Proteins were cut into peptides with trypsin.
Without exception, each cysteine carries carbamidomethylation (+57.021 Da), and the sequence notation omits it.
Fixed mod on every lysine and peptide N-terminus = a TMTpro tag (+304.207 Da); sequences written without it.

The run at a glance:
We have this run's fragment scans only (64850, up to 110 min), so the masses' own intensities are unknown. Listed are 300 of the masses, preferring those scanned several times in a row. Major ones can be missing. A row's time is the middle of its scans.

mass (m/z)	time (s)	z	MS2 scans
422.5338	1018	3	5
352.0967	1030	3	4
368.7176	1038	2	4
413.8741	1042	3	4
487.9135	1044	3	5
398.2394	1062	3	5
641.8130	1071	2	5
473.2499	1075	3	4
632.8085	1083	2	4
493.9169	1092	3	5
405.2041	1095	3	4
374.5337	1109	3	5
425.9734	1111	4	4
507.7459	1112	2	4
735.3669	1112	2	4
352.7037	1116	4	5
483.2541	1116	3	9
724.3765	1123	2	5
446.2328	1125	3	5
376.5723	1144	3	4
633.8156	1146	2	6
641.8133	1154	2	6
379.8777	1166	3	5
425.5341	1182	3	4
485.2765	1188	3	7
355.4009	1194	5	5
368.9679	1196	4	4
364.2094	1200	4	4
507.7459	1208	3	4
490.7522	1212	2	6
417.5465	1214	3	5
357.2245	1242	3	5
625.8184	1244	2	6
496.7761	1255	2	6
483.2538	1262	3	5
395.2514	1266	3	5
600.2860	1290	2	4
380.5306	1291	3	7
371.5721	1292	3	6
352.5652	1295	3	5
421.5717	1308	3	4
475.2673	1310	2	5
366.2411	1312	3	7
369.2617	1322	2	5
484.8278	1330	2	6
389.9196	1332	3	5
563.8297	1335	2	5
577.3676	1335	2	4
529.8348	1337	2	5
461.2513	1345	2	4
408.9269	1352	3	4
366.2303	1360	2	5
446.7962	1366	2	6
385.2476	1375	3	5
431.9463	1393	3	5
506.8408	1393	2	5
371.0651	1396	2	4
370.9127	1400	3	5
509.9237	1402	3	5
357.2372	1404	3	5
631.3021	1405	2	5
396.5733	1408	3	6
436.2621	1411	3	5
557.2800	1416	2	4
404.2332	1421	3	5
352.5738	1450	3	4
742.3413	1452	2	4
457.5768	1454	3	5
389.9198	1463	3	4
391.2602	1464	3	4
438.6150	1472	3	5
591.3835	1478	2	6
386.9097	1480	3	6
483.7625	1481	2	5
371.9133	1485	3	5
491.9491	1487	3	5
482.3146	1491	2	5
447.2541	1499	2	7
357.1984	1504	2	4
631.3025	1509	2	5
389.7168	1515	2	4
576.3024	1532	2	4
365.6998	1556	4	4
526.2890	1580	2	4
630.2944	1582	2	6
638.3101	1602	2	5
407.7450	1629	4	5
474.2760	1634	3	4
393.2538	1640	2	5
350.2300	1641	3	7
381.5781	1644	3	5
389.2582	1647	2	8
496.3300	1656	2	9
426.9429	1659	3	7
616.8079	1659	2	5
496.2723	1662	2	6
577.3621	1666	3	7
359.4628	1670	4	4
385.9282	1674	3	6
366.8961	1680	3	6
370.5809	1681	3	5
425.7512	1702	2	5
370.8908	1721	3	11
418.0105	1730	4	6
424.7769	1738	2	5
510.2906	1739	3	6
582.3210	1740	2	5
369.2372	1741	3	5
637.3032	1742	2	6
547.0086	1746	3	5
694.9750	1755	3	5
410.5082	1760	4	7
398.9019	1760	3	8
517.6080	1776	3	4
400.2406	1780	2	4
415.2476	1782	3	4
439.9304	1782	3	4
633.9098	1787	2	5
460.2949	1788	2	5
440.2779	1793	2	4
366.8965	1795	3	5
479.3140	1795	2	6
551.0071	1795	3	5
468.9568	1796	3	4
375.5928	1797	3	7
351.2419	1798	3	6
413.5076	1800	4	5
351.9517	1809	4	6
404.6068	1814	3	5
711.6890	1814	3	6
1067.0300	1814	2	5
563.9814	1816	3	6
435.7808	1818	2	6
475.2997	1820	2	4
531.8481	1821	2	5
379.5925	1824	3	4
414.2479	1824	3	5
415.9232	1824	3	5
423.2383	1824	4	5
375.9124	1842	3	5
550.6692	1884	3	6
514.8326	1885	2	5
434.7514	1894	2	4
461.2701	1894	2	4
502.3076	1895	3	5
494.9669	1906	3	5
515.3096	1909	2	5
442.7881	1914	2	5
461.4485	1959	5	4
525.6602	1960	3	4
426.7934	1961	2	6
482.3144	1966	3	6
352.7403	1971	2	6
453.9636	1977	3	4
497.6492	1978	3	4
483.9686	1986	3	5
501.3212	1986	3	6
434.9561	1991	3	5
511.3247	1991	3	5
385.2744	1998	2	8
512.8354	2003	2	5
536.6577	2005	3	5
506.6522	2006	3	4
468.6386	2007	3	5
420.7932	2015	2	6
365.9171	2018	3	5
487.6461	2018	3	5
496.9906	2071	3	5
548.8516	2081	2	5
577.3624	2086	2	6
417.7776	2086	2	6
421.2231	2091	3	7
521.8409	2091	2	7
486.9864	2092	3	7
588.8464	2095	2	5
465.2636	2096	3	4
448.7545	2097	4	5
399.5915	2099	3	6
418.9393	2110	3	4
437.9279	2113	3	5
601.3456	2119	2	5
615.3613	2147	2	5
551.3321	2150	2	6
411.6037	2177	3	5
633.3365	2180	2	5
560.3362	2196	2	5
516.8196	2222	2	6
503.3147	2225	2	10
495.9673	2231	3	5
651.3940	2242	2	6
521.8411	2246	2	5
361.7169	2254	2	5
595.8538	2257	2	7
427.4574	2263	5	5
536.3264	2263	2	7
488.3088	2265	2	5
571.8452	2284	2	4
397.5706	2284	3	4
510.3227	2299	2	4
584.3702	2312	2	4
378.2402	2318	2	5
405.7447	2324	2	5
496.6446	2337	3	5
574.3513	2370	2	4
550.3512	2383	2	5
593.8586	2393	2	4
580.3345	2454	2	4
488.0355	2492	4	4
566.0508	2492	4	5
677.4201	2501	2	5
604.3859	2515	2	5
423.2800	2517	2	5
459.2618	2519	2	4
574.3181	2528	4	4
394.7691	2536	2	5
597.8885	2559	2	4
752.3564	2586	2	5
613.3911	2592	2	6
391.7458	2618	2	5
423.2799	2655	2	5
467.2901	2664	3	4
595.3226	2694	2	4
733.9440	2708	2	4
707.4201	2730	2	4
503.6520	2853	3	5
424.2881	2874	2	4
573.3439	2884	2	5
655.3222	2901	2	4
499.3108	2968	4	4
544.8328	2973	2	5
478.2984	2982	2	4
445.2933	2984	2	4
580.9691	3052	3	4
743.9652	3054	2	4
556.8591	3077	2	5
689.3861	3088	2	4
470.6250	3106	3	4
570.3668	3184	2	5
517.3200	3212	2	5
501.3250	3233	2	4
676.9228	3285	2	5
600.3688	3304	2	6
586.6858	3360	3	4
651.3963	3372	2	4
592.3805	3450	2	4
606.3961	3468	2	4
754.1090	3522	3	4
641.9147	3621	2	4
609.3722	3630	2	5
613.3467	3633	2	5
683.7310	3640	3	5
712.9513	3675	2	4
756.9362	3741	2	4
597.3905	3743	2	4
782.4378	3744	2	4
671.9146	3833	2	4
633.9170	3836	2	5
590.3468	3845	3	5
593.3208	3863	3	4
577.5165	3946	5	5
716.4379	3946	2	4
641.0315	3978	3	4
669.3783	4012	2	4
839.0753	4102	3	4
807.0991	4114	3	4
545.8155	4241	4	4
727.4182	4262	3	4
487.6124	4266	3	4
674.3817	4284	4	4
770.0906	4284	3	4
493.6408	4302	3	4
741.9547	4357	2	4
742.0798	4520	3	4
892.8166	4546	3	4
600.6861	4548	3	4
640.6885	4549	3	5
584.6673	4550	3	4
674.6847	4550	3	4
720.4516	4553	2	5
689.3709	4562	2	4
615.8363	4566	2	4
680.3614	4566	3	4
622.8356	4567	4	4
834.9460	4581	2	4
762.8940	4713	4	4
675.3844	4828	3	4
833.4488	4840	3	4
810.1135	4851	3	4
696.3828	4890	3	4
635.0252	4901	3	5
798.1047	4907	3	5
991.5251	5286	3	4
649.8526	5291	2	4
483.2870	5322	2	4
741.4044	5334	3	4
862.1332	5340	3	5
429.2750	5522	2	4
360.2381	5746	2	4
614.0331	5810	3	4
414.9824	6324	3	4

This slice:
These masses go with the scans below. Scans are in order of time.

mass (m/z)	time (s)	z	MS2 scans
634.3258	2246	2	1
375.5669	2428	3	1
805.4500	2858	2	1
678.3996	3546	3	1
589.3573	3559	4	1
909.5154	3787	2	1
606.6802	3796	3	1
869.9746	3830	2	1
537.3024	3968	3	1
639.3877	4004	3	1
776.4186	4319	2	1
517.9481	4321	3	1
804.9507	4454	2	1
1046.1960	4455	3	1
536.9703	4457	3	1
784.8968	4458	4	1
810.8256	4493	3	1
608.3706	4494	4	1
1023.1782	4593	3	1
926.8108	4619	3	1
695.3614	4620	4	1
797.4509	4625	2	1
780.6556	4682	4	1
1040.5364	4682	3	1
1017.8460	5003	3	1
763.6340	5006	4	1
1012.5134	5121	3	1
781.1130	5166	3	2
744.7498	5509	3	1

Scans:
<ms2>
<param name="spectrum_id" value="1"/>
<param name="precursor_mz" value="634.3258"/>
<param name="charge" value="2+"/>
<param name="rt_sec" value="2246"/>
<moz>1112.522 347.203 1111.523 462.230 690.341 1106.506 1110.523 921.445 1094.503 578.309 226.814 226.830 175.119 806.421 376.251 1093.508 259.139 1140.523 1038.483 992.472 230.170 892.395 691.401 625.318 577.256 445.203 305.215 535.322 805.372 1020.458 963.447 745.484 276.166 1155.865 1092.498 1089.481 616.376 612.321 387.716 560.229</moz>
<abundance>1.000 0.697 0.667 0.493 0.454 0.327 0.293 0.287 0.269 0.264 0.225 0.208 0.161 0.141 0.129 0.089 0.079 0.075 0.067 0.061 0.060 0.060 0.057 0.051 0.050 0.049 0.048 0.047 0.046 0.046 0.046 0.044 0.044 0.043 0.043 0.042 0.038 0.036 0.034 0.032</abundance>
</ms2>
Peak annotations:
| m/z | ion |
|---|---|
| 347.203 | y3 |
| 462.230 | y4 |
| 690.341 | y6 |
| 921.445 | b6 |
| 578.309 | b3 |
| 175.119 | y1 |
| 806.421 | b5 |
| 376.251 | b1 |
| 259.139 | y2-NH3 |
| 892.395 | y8 |
| 625.318 | prec-H2O²⁺ |
| 577.256 | y5 |
| 445.203 | y4-NH3 |
| 305.215 | tag ion |
| 805.372 | y7 |
| 276.166 | y2 |
| 560.229 | y5-NH3 |
Match: ASDLDDATR
Chance of being right: 99%

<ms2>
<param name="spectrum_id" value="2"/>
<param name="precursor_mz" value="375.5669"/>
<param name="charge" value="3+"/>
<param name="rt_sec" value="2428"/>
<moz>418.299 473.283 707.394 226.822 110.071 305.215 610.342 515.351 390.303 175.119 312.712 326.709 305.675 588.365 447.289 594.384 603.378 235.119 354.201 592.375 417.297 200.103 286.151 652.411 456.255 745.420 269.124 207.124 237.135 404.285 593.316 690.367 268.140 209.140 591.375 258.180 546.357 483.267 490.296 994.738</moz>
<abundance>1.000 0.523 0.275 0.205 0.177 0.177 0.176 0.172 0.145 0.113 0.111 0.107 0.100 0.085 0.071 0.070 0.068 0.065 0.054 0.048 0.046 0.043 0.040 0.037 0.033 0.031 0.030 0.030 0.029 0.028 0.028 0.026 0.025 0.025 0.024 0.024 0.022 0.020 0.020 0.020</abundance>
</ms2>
Peak annotations:
| m/z | ion |
|---|---|
| 418.299 | b1 |
| 473.283 | y4 |
| 707.394 | y6 |
| 110.071 | Imm-H |
| 305.215 | tag ion |
| 610.342 | y5 |
| 515.351 | b2 |
| 390.303 | a1 |
| 175.119 | y1 |
| 326.709 | b3²⁺ |
| 305.675 | y5²⁺ |
| 235.119 | PH internal |
| 354.201 | y6²⁺ |
| 200.103 | AQ internal |
| 286.151 | y2-NH3 |
| 652.411 | b3 |
| 456.255 | y4-NH3 |
| 207.124 | PH-CO internal |
| 237.135 | HV internal |
| 593.316 | y5-NH3 |
| 690.367 | y6-NH3 |
| 209.140 | HV-CO internal |
Match: LPHVAQR
Chance of being right: 98%

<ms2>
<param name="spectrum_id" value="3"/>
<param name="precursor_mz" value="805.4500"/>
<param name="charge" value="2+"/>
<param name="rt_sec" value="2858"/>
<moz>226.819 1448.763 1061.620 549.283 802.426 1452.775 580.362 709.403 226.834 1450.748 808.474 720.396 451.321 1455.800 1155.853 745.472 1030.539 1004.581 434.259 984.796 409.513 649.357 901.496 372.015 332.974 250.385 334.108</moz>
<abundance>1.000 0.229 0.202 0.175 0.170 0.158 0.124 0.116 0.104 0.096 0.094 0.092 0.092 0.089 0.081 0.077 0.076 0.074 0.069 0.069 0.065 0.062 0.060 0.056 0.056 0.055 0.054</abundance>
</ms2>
Peak annotations:
| m/z | ion |
|---|---|
| 1061.620 | y7 |
| 549.283 | b2 |
| 802.426 | b5 |
| 580.362 | y2 |
| 709.403 | y3 |
| 808.474 | y4 |
| 451.321 | y1 |
| 1030.539 | b7 |
| 434.259 | b1 |
| 901.496 | b6 |
Match: EDGPVVEEK
Chance of being right: 99%

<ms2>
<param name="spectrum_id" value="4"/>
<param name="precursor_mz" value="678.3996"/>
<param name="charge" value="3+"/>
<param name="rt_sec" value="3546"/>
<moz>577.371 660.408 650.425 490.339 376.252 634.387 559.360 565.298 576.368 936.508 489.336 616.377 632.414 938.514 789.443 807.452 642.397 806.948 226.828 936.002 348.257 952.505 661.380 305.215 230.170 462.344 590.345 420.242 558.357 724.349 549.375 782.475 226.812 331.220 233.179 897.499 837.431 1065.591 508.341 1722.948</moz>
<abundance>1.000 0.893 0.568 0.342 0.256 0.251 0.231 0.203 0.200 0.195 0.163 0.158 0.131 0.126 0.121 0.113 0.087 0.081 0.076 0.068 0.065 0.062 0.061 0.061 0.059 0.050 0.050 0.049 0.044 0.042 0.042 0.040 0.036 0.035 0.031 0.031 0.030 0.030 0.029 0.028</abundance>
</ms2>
Peak annotations: nothing assigned
Match: no confident match
Seems to contain ions of: DIGAQYIIIGHSERR, 3+, precursor 678.05. Ions: y2 331.220, b3 590.345, b4 661.380, b5 789.443, b6 952.505, b7 1065.591

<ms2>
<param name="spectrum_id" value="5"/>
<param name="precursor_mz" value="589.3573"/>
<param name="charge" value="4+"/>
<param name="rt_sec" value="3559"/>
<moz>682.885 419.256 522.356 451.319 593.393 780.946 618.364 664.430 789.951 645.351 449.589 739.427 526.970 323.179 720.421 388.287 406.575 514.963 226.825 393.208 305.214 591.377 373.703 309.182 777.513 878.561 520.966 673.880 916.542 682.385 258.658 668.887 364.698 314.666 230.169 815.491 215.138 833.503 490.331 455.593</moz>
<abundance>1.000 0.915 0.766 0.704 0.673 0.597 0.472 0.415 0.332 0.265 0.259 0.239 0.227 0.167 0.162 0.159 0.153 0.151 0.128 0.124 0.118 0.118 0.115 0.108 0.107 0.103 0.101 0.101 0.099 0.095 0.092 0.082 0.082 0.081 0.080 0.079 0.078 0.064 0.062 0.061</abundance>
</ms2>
Peak annotations:
| m/z | ion |
|---|---|
| 419.256 | b1 |
| 522.356 | y2 |
| 451.319 | y1 |
| 593.393 | y3 |
| 780.946 | b9-NH3²⁺ |
| 664.430 | y4 |
| 720.421 | TGKE internal |
| 305.214 | tag ion |
| 591.377 | TGK internal |
| 777.513 | y5 |
| 878.561 | y6 |
| 673.880 | b7-NH3²⁺ |
| 215.138 | IT internal |
| 490.331 | GK internal |
Match: NPQTGKEITIAAAK
Chance of being right: 90%

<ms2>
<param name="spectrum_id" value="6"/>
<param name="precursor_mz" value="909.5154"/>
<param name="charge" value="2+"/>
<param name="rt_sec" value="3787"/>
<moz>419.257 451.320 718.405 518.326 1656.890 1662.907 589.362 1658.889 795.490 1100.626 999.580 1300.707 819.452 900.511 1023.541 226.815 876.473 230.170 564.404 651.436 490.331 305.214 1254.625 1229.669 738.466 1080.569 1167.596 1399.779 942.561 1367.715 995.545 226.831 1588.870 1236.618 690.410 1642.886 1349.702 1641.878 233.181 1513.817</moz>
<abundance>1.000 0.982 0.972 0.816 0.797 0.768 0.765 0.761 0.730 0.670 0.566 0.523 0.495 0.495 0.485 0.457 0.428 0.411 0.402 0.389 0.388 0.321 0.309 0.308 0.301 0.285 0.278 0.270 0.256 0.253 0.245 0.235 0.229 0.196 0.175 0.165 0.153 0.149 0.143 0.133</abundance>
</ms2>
Peak annotations:
| m/z | ion |
|---|---|
| 419.257 | b1 |
| 451.320 | y1 |
| 718.405 | b4 |
| 518.326 | b2 |
| 589.362 | b3 |
| 795.490 | y5 |
| 1100.626 | y8 |
| 999.580 | y7 |
| 1300.707 | y10 |
| 819.452 | b5 |
| 900.511 | prec-H2O²⁺ |
| 1023.541 | b7 |
| 876.473 | b6 |
| 564.404 | y2 |
| 651.436 | y3 |
| 490.331 | a2 |
| 305.214 | tag ion |
| 1254.625 | b10 |
| 1229.669 | y9 |
| 738.466 | y4 |
| 1080.569 | b8 |
| 1167.596 | b9 |
| 1399.779 | y11 |
| 942.561 | y6 |
| 1367.715 | b11 |
| 995.545 | a7 |
| 1236.618 | b10-H2O |
| 690.410 | a4 |
| 1349.702 | b11-H2O |
Match: NVAETGFGSSLK
Chance of being right: 99%

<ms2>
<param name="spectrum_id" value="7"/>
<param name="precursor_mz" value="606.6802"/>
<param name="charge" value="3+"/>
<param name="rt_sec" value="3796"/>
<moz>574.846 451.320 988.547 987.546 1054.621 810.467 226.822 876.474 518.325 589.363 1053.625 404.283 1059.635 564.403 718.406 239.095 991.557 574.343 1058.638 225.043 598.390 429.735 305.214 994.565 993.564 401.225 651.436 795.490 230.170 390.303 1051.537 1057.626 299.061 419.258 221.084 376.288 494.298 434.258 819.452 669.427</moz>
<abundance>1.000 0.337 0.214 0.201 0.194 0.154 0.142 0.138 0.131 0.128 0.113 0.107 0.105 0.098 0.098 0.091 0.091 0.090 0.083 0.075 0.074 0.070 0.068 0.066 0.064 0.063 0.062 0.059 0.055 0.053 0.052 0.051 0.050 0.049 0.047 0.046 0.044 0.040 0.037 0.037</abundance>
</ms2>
Same neutral mass as scan 6, in a different charge state and at about the same time. The peaks in common include that scan's b3, b4, b5, b6, y1, y2, y3 and y5.
Peak annotations:
| m/z | ion |
|---|---|
| 451.320 | y1 |
| 876.474 | b6 |
| 518.325 | b2 |
| 589.363 | b3 |
| 564.403 | y2 |
| 718.406 | b4 |
| 305.214 | tag ion |
| 651.436 | y3 |
| 795.490 | y5 |
| 419.258 | b1 |
| 819.452 | b5 |
Match: NVAETGFGSSLK
Chance of being right: 99%

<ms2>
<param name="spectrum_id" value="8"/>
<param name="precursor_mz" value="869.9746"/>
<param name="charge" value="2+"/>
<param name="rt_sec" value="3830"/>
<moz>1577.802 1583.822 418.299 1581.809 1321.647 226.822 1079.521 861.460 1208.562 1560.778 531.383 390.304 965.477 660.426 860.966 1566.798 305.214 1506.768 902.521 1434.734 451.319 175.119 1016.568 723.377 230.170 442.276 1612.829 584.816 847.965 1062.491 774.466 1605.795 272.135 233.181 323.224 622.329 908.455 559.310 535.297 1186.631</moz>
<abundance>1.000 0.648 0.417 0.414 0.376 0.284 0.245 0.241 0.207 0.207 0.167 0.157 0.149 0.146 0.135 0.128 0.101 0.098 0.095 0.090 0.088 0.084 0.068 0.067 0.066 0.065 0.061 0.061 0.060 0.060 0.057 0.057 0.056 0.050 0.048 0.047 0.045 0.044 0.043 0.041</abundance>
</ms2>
Peak annotations:
| m/z | ion |
|---|---|
| 418.299 | b1 |
| 1321.647 | y12 |
| 1079.521 | y10 |
| 861.460 | prec-NH3²⁺ |
| 1208.562 | y11 |
| 531.383 | b2 |
| 390.304 | a1 |
| 965.477 | y9 |
| 660.426 | b3 |
| 860.966 | prec-H2O²⁺ |
| 305.214 | tag ion |
| 902.521 | b6 |
| 175.119 | y1 |
| 1016.568 | b7 |
| 723.377 | y6 |
| 1062.491 | y10-NH3 |
| 774.466 | b4 |
| 272.135 | y2-NH3 |
| 622.329 | y5 |
| 908.455 | y8 |
| 535.297 | y4 |
| 1186.631 | b9-H2O |
Match: LLENGANTSFVNR
Chance of being right: 99%

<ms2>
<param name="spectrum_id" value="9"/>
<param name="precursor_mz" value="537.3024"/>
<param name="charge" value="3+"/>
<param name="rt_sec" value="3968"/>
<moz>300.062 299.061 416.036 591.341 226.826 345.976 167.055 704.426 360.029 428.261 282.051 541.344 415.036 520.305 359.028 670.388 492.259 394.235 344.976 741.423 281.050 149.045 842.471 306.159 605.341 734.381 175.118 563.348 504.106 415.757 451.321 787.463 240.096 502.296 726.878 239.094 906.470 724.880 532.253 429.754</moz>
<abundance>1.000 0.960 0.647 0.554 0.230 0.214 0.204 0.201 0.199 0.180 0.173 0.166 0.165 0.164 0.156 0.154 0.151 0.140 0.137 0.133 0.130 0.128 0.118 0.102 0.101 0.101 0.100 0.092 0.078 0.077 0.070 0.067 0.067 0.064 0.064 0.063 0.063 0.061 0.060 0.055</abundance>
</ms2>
Peak annotations:
| m/z | ion |
|---|---|
| 591.341 | b4 |
| 704.426 | b5 |
| 428.261 | y4-CH4SO |
| 541.344 | y5-CH4SO |
| 520.305 | b3 |
| 670.388 | y6-CH4SO |
| 492.259 | y4 |
| 741.423 | y7-CH4SO |
| 842.471 | y8-CH4SO |
| 605.341 | y5 |
| 734.381 | y6 |
| 175.118 | y1 |
| 563.348 | a4 |
| 787.463 | b6-H2O |
| 502.296 | b3-H2O |
| 906.470 | y8 |
Match: AGSALTAEIGLM(ox)R
Chance of being right: 99%

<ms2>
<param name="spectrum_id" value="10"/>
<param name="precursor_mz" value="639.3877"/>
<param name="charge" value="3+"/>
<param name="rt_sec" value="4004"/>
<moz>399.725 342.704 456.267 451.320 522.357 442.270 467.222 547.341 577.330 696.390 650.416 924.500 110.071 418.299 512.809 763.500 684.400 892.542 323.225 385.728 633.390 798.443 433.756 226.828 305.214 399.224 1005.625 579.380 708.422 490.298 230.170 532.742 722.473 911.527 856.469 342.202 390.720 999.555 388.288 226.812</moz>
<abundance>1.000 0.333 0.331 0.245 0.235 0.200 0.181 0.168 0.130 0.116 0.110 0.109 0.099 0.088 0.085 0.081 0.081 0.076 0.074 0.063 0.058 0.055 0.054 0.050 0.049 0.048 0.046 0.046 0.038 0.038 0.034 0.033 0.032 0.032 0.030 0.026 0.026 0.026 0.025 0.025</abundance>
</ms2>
Peak annotations:
| m/z | ion |
|---|---|
| 399.725 | b4²⁺ |
| 342.704 | b3²⁺ |
| 456.267 | b5²⁺ |
| 451.320 | y1 |
| 522.357 | y2 |
| 547.341 | b2 |
| 577.330 | b7²⁺ |
| 650.416 | y3 |
| 110.071 | Imm-H |
| 418.299 | b1 |
| 512.809 | b6²⁺ |
| 763.500 | y4 |
| 684.400 | b3 |
| 892.542 | y5 |
| 798.443 | b4 |
| 305.214 | tag ion |
| 1005.625 | y6 |
| 911.527 | b5 |
| 390.720 | b4-H2O²⁺ |
Match: LEHNIIELQAK
Chance of being right: 99%

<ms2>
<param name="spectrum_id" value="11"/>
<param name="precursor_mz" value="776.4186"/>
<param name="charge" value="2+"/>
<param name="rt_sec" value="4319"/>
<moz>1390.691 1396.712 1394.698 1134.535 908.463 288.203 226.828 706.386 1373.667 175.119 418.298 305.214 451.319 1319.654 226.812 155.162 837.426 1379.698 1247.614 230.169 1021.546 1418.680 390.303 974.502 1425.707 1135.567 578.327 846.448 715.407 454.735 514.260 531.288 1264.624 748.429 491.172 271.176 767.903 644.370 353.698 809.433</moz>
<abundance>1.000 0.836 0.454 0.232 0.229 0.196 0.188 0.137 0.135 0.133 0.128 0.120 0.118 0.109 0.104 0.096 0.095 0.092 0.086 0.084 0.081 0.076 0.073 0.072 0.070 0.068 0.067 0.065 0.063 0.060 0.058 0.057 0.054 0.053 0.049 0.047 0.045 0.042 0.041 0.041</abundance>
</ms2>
Peak annotations:
| m/z | ion |
|---|---|
| 1134.535 | y9 |
| 908.463 | b5 |
| 288.203 | y2 |
| 706.386 | b3 |
| 175.119 | y1 |
| 418.298 | b1 |
| 305.214 | tag ion |
| 837.426 | b4 |
| 1247.614 | b8-NH3 |
| 1021.546 | b6 |
| 390.303 | a1 |
| 974.502 | y8 |
| 578.327 | b2 |
| 846.448 | y7 |
| 715.407 | y6 |
| 514.260 | y4-NH3 |
| 531.288 | y4 |
| 1264.624 | b8 |
| 491.172 | CQMA internal |
| 271.176 | y2-NH3 |
| 767.903 | prec-NH3²⁺ |
| 644.370 | y5 |
| 809.433 | a4 |
Match: LCQMAINELR
Chance of being right: 99%

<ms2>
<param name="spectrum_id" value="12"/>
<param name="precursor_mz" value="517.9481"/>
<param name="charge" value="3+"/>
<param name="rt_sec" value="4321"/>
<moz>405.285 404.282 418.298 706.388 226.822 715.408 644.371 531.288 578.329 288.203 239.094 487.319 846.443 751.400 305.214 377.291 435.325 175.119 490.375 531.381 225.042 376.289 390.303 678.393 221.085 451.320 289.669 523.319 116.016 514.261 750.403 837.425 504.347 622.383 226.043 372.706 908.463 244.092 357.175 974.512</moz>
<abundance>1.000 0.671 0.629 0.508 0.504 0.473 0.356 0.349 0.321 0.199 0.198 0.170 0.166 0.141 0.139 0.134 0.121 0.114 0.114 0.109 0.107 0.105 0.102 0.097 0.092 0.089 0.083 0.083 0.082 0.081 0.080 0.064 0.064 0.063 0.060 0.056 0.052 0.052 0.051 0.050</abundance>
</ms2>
The same neutral mass as scan 11, in a different charge state and at about the same time. Shared peaks include that scan's b5, y1, y2, y4, y5, y6, y7 and y8.
Peak annotations:
| m/z | ion |
|---|---|
| 418.298 | b1 |
| 706.388 | b3 |
| 715.408 | y6 |
| 644.371 | y5 |
| 531.288 | y4 |
| 578.329 | b2 |
| 288.203 | y2 |
| 846.443 | y7 |
| 305.214 | tag ion |
| 175.119 | y1 |
| 390.303 | a1 |
| 678.393 | a3 |
| 514.261 | y4-NH3 |
| 837.425 | b4 |
| 908.463 | b5 |
| 244.092 | NE internal |
| 357.175 | INE internal |
| 974.512 | y8 |
Match: LCQMAINELR
Chance of being right: 99%

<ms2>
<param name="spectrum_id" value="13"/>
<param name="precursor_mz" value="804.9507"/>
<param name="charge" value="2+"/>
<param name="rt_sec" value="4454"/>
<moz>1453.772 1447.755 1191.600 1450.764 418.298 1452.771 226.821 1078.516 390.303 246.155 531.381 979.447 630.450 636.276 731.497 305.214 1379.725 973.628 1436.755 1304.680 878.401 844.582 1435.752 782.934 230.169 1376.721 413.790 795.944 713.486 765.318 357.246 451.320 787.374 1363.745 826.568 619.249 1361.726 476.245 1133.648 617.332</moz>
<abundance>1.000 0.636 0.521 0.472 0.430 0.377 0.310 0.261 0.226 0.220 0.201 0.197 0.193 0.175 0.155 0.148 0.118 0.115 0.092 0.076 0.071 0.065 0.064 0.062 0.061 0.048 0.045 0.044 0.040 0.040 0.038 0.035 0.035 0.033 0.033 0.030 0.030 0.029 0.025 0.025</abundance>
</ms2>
Peak annotations:
| m/z | ion |
|---|---|
| 1191.600 | y10 |
| 418.298 | b1 |
| 1078.516 | y9 |
| 390.303 | a1 |
| 246.155 | y2 |
| 531.381 | b2 |
| 979.447 | y8 |
| 630.450 | b3 |
| 636.276 | y5 |
| 731.497 | b4 |
| 305.214 | tag ion |
| 973.628 | b6 |
| 878.401 | y7 |
| 844.582 | b5 |
| 795.944 | prec-H2O²⁺ |
| 713.486 | b4-H2O |
| 765.318 | y6 |
| 1363.745 | b9 |
| 826.568 | b5-H2O |
| 619.249 | y5-NH3 |
| 476.245 | y4 |
| 1133.648 | b7 |
Match: IIVTLECTEAR
Chance of being right: 99%

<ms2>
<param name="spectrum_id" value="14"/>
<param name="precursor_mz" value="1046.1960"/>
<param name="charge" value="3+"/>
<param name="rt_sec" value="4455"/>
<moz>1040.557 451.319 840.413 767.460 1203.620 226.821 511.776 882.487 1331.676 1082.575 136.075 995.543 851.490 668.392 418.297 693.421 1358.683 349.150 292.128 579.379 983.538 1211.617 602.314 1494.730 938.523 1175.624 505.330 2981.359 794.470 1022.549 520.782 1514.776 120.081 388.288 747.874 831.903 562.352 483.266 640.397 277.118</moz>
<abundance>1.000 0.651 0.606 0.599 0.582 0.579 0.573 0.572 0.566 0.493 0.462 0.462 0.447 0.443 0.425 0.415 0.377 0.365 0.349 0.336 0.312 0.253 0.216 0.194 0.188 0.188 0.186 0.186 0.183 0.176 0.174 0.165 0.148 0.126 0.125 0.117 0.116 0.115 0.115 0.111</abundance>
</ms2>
Peak annotations:
| m/z | ion |
|---|---|
| 1040.557 | b7 |
| 451.319 | y1 |
| 767.460 | b4 |
| 1203.620 | b8 |
| 882.487 | b5 |
| 1331.676 | b9 |
| 1082.575 | y8 |
| 136.075 | Imm-Y |
| 995.543 | y7 |
| 851.490 | y5 |
| 668.392 | b3 |
| 418.297 | b1 |
| 693.421 | y3 |
| 1358.683 | y10 |
| 349.150 | GYQ internal |
| 292.128 | YQ internal |
| 579.379 | y2 |
| 983.538 | b6 |
| 1211.617 | y9 |
| 1494.730 | b10 |
| 938.523 | y6 |
| 1175.624 | a8 |
| 505.330 | b2 |
| 794.470 | y4 |
| 1022.549 | b7-H2O |
| 1514.776 | y12 |
| 120.081 | Imm-F |
| 562.352 | y2-NH3 |
| 640.397 | a3 |
| 277.118 | FE internal |
Match: ISYVDTGYQYQGVFESGSGTNQK
Chance of being right: 99%

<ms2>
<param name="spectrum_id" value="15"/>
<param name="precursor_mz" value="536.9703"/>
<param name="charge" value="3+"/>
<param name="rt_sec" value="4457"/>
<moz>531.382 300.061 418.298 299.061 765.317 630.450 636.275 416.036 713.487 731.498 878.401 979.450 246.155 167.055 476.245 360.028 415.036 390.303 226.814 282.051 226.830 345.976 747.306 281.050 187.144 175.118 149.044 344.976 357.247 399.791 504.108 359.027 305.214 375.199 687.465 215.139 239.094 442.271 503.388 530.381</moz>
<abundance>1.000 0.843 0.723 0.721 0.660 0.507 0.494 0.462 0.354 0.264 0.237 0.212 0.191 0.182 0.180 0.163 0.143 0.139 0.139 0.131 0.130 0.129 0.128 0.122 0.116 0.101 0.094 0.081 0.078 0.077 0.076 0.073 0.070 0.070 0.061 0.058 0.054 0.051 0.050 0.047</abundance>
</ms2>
The same neutral mass as scan 13, in a different charge state and at about the same time. The peaks in common include scan 13's b3, b4, y2, y4, y5, y6, y7 and y8.
Peak annotations:
| m/z | ion |
|---|---|
| 531.382 | b2 |
| 418.298 | b1 |
| 765.317 | y6 |
| 630.450 | b3 |
| 636.275 | y5 |
| 713.487 | b4-H2O |
| 731.498 | b4 |
| 878.401 | y7 |
| 979.450 | y8 |
| 246.155 | y2 |
| 476.245 | y4 |
| 390.303 | a1 |
| 747.306 | y6-H2O |
| 187.144 | TL-CO internal |
| 175.118 | y1 |
| 305.214 | tag ion |
| 375.199 | y3 |
| 215.139 | TL internal |
| 503.388 | a2 |
Match: IIVTLECTEAR
Chance of being right: 99%

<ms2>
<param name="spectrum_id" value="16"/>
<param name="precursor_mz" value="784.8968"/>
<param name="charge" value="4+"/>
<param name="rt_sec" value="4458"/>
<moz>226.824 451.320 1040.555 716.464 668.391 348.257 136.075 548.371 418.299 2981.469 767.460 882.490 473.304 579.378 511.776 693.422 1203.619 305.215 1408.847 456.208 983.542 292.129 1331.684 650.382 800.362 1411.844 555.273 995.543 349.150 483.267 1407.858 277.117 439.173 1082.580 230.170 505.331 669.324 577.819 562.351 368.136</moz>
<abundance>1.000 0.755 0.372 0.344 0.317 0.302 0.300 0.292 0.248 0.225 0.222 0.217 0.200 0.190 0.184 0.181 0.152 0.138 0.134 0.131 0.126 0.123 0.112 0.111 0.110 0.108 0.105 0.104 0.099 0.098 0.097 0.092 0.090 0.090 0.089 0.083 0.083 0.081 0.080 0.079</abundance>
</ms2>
The same neutral mass as scan 14, in a different charge state and at about the same time. Recurring here: that scan's b7, b8, b9, y1, y2, y3, y7 and y8.
Peak annotations:
| m/z | ion |
|---|---|
| 451.320 | y1 |
| 1040.555 | b7 |
| 668.391 | b3 |
| 136.075 | Imm-Y |
| 418.299 | b1 |
| 767.460 | b4 |
| 882.490 | b5 |
| 579.378 | y2 |
| 693.422 | y3 |
| 1203.619 | b8 |
| 305.215 | tag ion |
| 983.542 | b6 |
| 292.129 | YQ internal |
| 1331.684 | b9 |
| 650.382 | b3-H2O |
| 995.543 | y7 |
| 349.150 | GYQ internal |
| 277.117 | FE internal |
| 1082.580 | y8 |
| 505.331 | b2 |
| 562.351 | y2-NH3 |
Match: ISYVDTGYQYQGVFESGSGTNQK
Chance of being right: 99%

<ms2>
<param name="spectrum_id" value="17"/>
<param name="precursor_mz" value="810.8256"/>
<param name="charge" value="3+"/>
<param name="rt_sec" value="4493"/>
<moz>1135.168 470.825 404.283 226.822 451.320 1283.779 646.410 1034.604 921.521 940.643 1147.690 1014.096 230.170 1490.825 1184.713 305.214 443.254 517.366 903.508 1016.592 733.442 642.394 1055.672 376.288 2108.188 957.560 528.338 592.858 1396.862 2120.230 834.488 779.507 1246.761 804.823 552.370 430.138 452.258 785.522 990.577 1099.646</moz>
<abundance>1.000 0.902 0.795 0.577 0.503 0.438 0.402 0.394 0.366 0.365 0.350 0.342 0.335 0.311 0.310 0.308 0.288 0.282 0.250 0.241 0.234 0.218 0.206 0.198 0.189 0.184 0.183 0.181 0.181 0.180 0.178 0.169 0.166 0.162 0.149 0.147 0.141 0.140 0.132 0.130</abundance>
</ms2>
Peak annotations:
| m/z | ion |
|---|---|
| 470.825 | y3²⁺ |
| 404.283 | b1 |
| 451.320 | y1 |
| 1283.779 | y6 |
| 646.410 | b3 |
| 1034.604 | b7 |
| 921.521 | b6 |
| 940.643 | y3 |
| 1147.690 | b8 |
| 1014.096 | y13²⁺ |
| 1490.825 | b11 |
| 1184.713 | y5 |
| 305.214 | tag ion |
| 517.366 | b2 |
| 903.508 | b6-H2O |
| 1016.592 | b7-H2O |
| 733.442 | b4 |
| 642.394 | y6²⁺ |
| 1055.672 | y4 |
| 376.288 | a1 |
| 957.560 | y12²⁺ |
| 528.338 | y4²⁺ |
| 592.858 | y5²⁺ |
| 1396.862 | y7 |
| 834.488 | b5 |
| 1246.761 | b9 |
| 804.823 | prec-H2O³⁺ |
| 990.577 | b13²⁺ |
Match: VLESTSLIVEDGKK
Chance of being right: 99%

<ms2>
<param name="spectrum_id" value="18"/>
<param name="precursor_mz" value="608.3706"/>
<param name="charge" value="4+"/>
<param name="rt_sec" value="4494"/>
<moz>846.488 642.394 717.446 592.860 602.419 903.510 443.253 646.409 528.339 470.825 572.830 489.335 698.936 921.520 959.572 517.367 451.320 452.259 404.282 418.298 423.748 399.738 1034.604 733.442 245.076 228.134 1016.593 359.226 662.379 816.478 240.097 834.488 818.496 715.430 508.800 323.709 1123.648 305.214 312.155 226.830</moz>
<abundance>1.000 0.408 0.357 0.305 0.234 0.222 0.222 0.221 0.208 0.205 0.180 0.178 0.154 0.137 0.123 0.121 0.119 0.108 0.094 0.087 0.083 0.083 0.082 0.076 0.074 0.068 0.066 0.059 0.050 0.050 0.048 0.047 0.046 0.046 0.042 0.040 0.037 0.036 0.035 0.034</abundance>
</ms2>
The same neutral mass as scan 17, in a different charge state and at about the same time. Recurring here: that scan's b5, b6, b7, y1, y3²⁺, y4²⁺, y5²⁺ and y6²⁺.
Peak annotations:
| m/z | ion |
|---|---|
| 642.394 | y6²⁺ |
| 592.860 | y5²⁺ |
| 903.510 | b6-H2O |
| 646.409 | b3 |
| 528.339 | y4²⁺ |
| 470.825 | y3²⁺ |
| 698.936 | y7²⁺ |
| 921.520 | b6 |
| 517.367 | b2 |
| 451.320 | y1 |
| 404.282 | b1 |
| 1034.604 | b7 |
| 733.442 | b4 |
| 245.076 | ED internal |
| 1016.593 | b7-H2O |
| 816.478 | b5-H2O |
| 834.488 | b5 |
| 715.430 | b4-H2O |
| 305.214 | tag ion |
Match: VLESTSLIVEDGKK
Chance of being right: 99%

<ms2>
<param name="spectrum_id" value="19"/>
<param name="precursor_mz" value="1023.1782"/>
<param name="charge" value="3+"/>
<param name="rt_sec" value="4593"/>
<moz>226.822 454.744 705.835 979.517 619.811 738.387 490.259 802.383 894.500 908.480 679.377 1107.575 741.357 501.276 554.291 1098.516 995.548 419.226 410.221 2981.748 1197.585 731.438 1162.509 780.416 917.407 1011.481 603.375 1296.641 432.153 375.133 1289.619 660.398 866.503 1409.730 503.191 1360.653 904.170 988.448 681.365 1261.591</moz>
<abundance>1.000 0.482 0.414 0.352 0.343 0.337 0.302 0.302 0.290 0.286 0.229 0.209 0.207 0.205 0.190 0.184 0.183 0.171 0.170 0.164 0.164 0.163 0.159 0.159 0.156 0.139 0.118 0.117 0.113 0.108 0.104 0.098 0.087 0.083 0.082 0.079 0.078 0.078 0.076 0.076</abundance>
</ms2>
Peak annotations:
| m/z | ion |
|---|---|
| 979.517 | b7 |
| 738.387 | y7-CH4SO |
| 802.383 | y7 |
| 908.480 | b6 |
| 679.377 | b3 |
| 1107.575 | b8 |
| 501.276 | y4 |
| 1098.516 | y11-CH4SO |
| 1197.585 | y12-CH4SO |
| 1162.509 | y11 |
| 780.416 | b4 |
| 917.407 | y8 |
| 1011.481 | y10-CH4SO |
| 1296.641 | y13-CH4SO |
| 432.153 | QMDG internal |
| 375.133 | QMD internal |
| 1409.730 | y14-CH4SO |
| 1360.653 | y13 |
| 988.448 | y9 |
| 681.365 | y6-CH4SO |
| 1261.591 | y12 |
Match: NM(ox)ITGAAQMDGAILVVSSADGPM(ox)PQTR
Chance of being right: 90%

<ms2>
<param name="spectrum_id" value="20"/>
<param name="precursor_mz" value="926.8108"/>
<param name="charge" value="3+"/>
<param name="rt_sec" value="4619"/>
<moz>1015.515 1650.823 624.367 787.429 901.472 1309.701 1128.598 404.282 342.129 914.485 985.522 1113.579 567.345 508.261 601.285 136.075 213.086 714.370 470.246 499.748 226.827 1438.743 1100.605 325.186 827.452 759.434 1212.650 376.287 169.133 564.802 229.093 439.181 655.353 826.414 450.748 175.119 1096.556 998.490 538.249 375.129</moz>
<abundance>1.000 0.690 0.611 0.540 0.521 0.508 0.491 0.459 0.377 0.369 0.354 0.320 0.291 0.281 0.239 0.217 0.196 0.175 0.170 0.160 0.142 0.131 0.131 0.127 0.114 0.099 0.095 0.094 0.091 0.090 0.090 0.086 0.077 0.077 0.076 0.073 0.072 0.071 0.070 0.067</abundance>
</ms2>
Peak annotations:
| m/z | ion |
|---|---|
| 1015.515 | b6 |
| 1650.823 | y15 |
| 624.367 | b3 |
| 787.429 | b4 |
| 901.472 | b5 |
| 1309.701 | y12 |
| 1128.598 | b7 |
| 404.282 | b1 |
| 342.129 | PDE internal |
| 914.485 | y8 |
| 985.522 | y9 |
| 1113.579 | y10 |
| 567.345 | b2 |
| 601.285 | y5 |
| 136.075 | Imm-Y |
| 213.086 | PD internal |
| 714.370 | y6 |
| 470.246 | y4 |
| 1438.743 | y13 |
| 1100.605 | a7 |
| 325.186 | NIP internal |
| 827.452 | y7 |
| 759.434 | a4 |
| 1212.650 | y11 |
| 376.287 | a1 |
| 229.093 | NN internal |
| 439.181 | PDEP internal |
| 655.353 | y12²⁺ |
| 175.119 | y1 |
| 1096.556 | y10-NH3 |
| 998.490 | b6-NH3 |
| 538.249 | PDEPV internal |
Match: VYGYNNIPDEPVQASLIMGTHR
Chance of being right: 99%

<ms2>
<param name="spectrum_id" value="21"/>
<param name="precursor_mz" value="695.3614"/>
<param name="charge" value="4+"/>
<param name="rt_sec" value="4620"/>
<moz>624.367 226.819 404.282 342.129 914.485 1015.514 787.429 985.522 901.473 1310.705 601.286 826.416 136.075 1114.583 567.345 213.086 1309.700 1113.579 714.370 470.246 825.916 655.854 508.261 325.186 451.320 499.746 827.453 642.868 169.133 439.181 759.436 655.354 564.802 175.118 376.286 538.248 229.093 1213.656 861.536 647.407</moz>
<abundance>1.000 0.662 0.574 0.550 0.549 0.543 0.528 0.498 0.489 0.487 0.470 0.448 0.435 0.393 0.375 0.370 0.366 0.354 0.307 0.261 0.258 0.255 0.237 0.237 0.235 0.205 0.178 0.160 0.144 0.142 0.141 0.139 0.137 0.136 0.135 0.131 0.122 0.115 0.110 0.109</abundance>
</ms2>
Same neutral mass as scan 20, in a different charge state and at about the same time. The peaks in common include scan 20's y5, y6, y7, y8, y9, y10, y12 and y12²⁺.
Peak annotations:
| m/z | ion |
|---|---|
| 624.367 | b3 |
| 404.282 | b1 |
| 342.129 | PDE internal |
| 914.485 | y8 |
| 1015.514 | b6 |
| 787.429 | b4 |
| 985.522 | y9 |
| 901.473 | b5 |
| 1310.705 | y12 isotope |
| 601.286 | y5 |
| 826.416 | y15²⁺ isotope |
| 136.075 | Imm-Y |
| 1114.583 | y10 isotope |
| 567.345 | b2 |
| 213.086 | PD internal |
| 1309.700 | y12 |
| 1113.579 | y10 |
| 714.370 | y6 |
| 470.246 | y4 |
| 825.916 | y15²⁺ |
| 325.186 | NIP internal |
| 827.453 | y7 |
| 439.181 | PDEP internal |
| 759.436 | a4 |
| 655.354 | y12²⁺ |
| 175.118 | y1 |
| 376.286 | a1 |
| 538.248 | PDEPV internal |
| 229.093 | NN internal |
Match: VYGYNNIPDEPVQASLIMGTHR
Chance of being right: 99%

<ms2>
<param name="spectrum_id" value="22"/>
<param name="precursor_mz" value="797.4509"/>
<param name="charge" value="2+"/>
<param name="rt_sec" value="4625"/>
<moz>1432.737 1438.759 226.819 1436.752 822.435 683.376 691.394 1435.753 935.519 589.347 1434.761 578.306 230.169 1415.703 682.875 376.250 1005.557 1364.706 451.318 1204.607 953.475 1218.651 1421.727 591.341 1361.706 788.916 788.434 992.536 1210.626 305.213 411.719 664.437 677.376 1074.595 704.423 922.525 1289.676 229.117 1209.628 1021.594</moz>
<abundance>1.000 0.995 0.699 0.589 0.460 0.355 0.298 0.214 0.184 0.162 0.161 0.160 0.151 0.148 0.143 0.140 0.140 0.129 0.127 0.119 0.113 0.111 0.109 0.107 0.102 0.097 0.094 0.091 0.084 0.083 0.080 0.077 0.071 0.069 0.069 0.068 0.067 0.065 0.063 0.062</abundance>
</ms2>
Against scan 9, the neutral mass is about 16.00 Da lighter. Recurring here: that scan's b4 and b5. Shifted by that mass: scan 9's y5 to 589.347.
Peak annotations:
| m/z | ion |
|---|---|
| 589.347 | y5 |
| 376.250 | b1 |
| 1005.557 | b8 |
| 1218.651 | y12 |
| 591.341 | b4 |
| 305.213 | tag ion |
| 1074.595 | y10 |
| 704.423 | b5 |
Match: AGSALTAEIGLMR
Chance of being right: 90%

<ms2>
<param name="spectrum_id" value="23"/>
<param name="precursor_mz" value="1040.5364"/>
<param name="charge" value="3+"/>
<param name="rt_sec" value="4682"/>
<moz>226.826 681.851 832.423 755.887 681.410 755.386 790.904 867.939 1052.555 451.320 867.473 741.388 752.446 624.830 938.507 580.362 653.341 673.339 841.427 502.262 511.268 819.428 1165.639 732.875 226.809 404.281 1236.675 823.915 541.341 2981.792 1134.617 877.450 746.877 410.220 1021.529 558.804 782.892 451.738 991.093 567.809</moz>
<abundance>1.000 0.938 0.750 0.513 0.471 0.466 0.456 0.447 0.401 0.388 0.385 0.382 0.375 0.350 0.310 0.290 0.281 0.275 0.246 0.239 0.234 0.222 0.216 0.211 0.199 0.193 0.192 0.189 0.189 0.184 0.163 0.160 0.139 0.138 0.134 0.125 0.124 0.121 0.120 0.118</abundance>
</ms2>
Peak annotations:
| m/z | ion |
|---|---|
| 681.851 | b10²⁺ |
| 832.423 | b13-H2O²⁺ |
| 755.887 | b11²⁺ isotope |
| 681.410 | y3 |
| 755.386 | b11²⁺ |
| 790.904 | b12²⁺ |
| 867.939 | b14-H2O²⁺ |
| 1052.555 | y7 |
| 451.320 | y1 |
| 867.473 | y5 |
| 752.446 | y4 |
| 624.830 | b8²⁺ |
| 938.507 | y6 |
| 580.362 | y2 |
| 653.341 | b9²⁺ |
| 673.339 | b10-NH3²⁺ |
| 841.427 | b13²⁺ |
| 502.262 | b6-H2O²⁺ |
| 511.268 | b6²⁺ |
| 819.428 | b4 |
| 1165.639 | y8 |
| 404.281 | b1 |
| 1236.675 | y9 |
| 541.341 | b2 |
| 1134.617 | b7 |
| 746.877 | b11-NH3²⁺ |
| 410.220 | b4²⁺ |
| 1021.529 | b6 |
| 558.804 | b7-H2O²⁺ |
| 451.738 | b5-H2O²⁺ |
| 567.809 | b7²⁺ |
Match: VHYDTTLNGGFATAMALNADATEK
Chance of being right: 99%

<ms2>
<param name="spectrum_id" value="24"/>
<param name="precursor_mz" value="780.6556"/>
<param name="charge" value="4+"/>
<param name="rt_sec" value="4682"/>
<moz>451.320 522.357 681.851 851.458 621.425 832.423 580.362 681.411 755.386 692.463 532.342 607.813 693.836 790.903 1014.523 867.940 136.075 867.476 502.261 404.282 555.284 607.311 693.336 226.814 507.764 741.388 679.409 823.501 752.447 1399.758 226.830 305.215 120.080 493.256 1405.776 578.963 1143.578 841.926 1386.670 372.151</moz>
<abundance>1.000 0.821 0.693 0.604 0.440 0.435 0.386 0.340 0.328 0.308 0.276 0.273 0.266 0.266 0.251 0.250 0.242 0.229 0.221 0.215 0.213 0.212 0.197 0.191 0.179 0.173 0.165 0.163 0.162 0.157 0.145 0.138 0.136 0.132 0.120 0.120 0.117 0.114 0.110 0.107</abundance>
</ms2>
The same neutral mass as scan 23, at another charge and at about the same time. The peaks in common include that scan's b10²⁺, b11²⁺, b12²⁺, y1, y2, y3, y4 and y5.
Peak annotations:
| m/z | ion |
|---|---|
| 451.320 | y1 |
| 681.851 | b10²⁺ |
| 832.423 | b13-H2O²⁺ |
| 580.362 | y2 |
| 681.411 | y3 |
| 755.386 | b11²⁺ |
| 790.903 | b12²⁺ |
| 867.940 | b14-H2O²⁺ |
| 136.075 | Imm-Y |
| 867.476 | y5 |
| 502.261 | b6-H2O²⁺ |
| 404.282 | b1 |
| 752.447 | y4 |
| 305.215 | tag ion |
| 120.080 | Imm-F |
| 372.151 | NADA internal |
Match: VHYDTTLNGGFATAMALNADATEK
Chance of being right: 90%

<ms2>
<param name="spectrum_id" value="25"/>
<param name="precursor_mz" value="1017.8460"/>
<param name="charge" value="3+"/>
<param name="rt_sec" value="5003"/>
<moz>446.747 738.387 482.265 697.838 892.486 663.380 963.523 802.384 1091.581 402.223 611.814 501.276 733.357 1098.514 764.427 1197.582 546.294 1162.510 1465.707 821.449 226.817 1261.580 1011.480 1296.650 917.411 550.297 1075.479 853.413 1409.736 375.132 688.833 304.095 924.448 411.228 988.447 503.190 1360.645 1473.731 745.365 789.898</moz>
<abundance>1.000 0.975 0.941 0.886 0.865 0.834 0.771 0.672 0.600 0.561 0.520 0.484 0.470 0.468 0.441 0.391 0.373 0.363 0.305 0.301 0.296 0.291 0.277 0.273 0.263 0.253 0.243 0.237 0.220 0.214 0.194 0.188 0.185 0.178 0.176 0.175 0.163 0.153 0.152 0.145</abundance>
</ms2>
Compared with scan 19, this peptide measures about 16.00 Da lighter. The peaks in common include scan 19's y4, y7, y8, y9, y11, y12 and y13. Shifted by that mass: scan 19's b3 to 663.380, b4 to 764.427, b6 to 892.486, b7 to 963.523, b8 to 1091.581.
Peak annotations:
| m/z | ion |
|---|---|
| 738.387 | y7-CH4SO |
| 892.486 | b6 |
| 663.380 | b3 |
| 963.523 | b7 |
| 802.384 | y7 |
| 1091.581 | b8 |
| 501.276 | y4 |
| 1098.514 | y11-CH4SO |
| 764.427 | b4 |
| 1197.582 | y12-CH4SO |
| 1162.510 | y11 |
| 1465.707 | b12 |
| 821.449 | b5 |
| 1261.580 | y12 |
| 1011.480 | y10-CH4SO |
| 1296.650 | y13-CH4SO |
| 917.411 | y8 |
| 550.297 | b2 |
| 1075.479 | y10 |
| 853.413 | y8-CH4SO |
| 1409.736 | y14-CH4SO |
| 375.132 | QMD internal |
| 304.095 | MDG internal |
| 924.448 | y9-CH4SO |
| 988.447 | y9 |
| 1360.645 | y13 |
| 1473.731 | y14 |
| 745.365 | y6 |
Match: NMITGAAQMDGAILVVSSADGPM(ox)PQTR
Chance of being right: 99%

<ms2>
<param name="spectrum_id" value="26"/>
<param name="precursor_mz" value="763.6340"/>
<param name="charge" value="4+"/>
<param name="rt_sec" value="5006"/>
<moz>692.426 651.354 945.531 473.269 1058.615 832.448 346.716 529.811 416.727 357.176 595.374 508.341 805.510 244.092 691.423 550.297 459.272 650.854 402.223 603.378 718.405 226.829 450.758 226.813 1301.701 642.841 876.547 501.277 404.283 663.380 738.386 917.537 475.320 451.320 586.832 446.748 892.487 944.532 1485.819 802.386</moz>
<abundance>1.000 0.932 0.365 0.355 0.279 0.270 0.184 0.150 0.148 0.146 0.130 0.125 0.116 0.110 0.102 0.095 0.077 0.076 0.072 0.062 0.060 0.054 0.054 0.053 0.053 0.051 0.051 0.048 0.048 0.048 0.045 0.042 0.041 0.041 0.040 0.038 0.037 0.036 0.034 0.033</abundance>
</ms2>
Same neutral mass as scan 25, in a different charge state and at about the same time. The peaks in common include scan 25's b2, b3, b6, y4 and y7.
Peak annotations:
| m/z | ion |
|---|---|
| 550.297 | b2 |
| 501.277 | y4 |
| 663.380 | b3 |
| 738.386 | y7-CH4SO |
| 892.487 | b6 |
| 802.386 | y7 |
Match: NMITGAAQMDGAILVVSSADGPM(ox)PQTR
Chance of being right: 60%

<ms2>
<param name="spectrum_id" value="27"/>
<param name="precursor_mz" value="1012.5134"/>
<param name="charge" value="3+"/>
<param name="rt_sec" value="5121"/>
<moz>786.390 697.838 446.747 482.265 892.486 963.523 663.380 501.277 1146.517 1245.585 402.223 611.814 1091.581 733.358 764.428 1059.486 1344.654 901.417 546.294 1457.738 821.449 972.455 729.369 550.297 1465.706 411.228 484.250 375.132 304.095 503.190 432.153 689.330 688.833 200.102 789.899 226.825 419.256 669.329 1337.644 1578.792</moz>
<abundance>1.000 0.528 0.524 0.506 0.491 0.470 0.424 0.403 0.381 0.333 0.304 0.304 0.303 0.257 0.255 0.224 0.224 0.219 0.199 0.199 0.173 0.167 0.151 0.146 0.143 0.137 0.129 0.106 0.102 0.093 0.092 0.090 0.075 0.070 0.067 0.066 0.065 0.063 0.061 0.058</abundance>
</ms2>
Against scan 25, the neutral mass is about 16.00 Da lighter. Recurring here: scan 25's b3, b4, b5, b6, b7, b8, b12 and y4. Moved by the same mass: scan 25's y6 to 729.369, y7 to 786.390, y8 to 901.417, y9 to 972.455, y10 to 1059.486.
Peak annotations:
| m/z | ion |
|---|---|
| 786.390 | y7 |
| 892.486 | b6 |
| 963.523 | b7 |
| 663.380 | b3 |
| 501.277 | y4 |
| 1146.517 | y11 |
| 1245.585 | y12 |
| 1091.581 | b8 |
| 764.428 | b4 |
| 1059.486 | y10 |
| 1344.654 | y13 |
| 901.417 | y8 |
| 1457.738 | y14 |
| 821.449 | b5 |
| 972.455 | y9 |
| 729.369 | y6 |
| 550.297 | b2 |
| 1465.706 | b12 |
| 484.250 | y4-NH3 |
| 375.132 | QMD internal |
| 304.095 | MDG internal |
| 432.153 | QMDG internal |
| 200.102 | AQ internal |
| 419.256 | b1 |
| 1337.644 | b10 |
| 1578.792 | b13 |
Match: NMITGAAQMDGAILVVSSADGPMPQTR
Chance of being right: 99%

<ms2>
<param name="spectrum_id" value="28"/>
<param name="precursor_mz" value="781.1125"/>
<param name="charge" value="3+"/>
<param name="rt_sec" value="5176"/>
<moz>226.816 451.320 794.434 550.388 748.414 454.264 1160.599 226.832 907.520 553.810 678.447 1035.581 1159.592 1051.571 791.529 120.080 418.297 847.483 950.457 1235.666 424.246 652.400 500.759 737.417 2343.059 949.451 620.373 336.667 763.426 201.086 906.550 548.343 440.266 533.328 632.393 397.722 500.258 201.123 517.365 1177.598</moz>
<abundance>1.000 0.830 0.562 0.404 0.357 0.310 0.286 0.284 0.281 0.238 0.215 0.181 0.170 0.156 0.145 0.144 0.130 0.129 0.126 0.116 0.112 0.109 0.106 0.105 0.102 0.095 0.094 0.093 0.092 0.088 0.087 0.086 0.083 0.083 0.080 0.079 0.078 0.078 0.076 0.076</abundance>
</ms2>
Peak annotations:
| m/z | ion |
|---|---|
| 451.320 | y1 |
| 794.434 | b5 |
| 550.388 | y2 |
| 907.520 | b6 |
| 678.447 | y3 |
| 1035.581 | b7 |
| 791.529 | y4 |
| 120.080 | Imm-F |
| 418.297 | b1 |
| 1235.666 | b9 |
| 737.417 | b4 |
| 201.086 | AE internal |
| 906.550 | y5 |
| 201.123 | VT internal |
Match: LGFDGLQAEVTDLQVK
Chance of being right: 99%

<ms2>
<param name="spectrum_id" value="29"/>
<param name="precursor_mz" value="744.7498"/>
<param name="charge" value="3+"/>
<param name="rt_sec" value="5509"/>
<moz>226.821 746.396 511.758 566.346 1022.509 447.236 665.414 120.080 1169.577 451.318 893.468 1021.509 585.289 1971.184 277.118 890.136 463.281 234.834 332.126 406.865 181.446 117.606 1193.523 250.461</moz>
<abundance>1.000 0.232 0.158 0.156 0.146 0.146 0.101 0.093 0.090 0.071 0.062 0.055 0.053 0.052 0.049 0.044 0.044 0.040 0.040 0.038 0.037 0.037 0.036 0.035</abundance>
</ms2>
Peak annotations:
| m/z | ion |
|---|---|
| 746.396 | b5 |
| 566.346 | y2 |
| 1022.509 | b7 |
| 665.414 | y3 |
| 120.080 | Imm-F |
| 1169.577 | b8 |
| 451.318 | y1 |
| 893.468 | b6 |
| 463.281 | b2 |
Match: GTPADFEFVVSLVDK
Chance of being right: 99%

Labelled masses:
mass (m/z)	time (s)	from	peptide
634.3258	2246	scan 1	ASDLDDATR
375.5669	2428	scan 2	LPHVAQR
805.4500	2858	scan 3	EDGPVVEEK
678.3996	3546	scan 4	unknown
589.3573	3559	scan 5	NPQTGKEITIAAAK
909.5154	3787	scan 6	NVAETGFGSSLK
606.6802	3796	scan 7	NVAETGFGSSLK
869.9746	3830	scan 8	LLENGANTSFVNR
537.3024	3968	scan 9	AGSALTAEIGLM(ox)R
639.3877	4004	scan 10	LEHNIIELQAK
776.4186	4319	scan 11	LCQMAINELR
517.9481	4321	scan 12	LCQMAINELR
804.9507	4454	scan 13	IIVTLECTEAR
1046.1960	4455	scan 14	ISYVDTGYQYQGVFESGSGTNQK
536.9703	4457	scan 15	IIVTLECTEAR
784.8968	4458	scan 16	ISYVDTGYQYQGVFESGSGTNQK
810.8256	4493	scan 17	VLESTSLIVEDGKK
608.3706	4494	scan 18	VLESTSLIVEDGKK
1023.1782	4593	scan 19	NM(ox)ITGAAQMDGAILVVSSADGPM(ox)PQTR
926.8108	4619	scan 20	VYGYNNIPDEPVQASLIMGTHR
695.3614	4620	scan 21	VYGYNNIPDEPVQASLIMGTHR
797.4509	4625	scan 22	AGSALTAEIGLMR
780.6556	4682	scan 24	VHYDTTLNGGFATAMALNADATEK
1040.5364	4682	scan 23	VHYDTTLNGGFATAMALNADATEK
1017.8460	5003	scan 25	NMITGAAQMDGAILVVSSADGPM(ox)PQTR
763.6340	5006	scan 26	NMITGAAQMDGAILVVSSADGPM(ox)PQTR (uncertain)
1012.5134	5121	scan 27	NMITGAAQMDGAILVVSSADGPMPQTR
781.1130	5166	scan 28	LGFDGLQAEVTDLQVK
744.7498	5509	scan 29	GTPADFEFVVSLVDK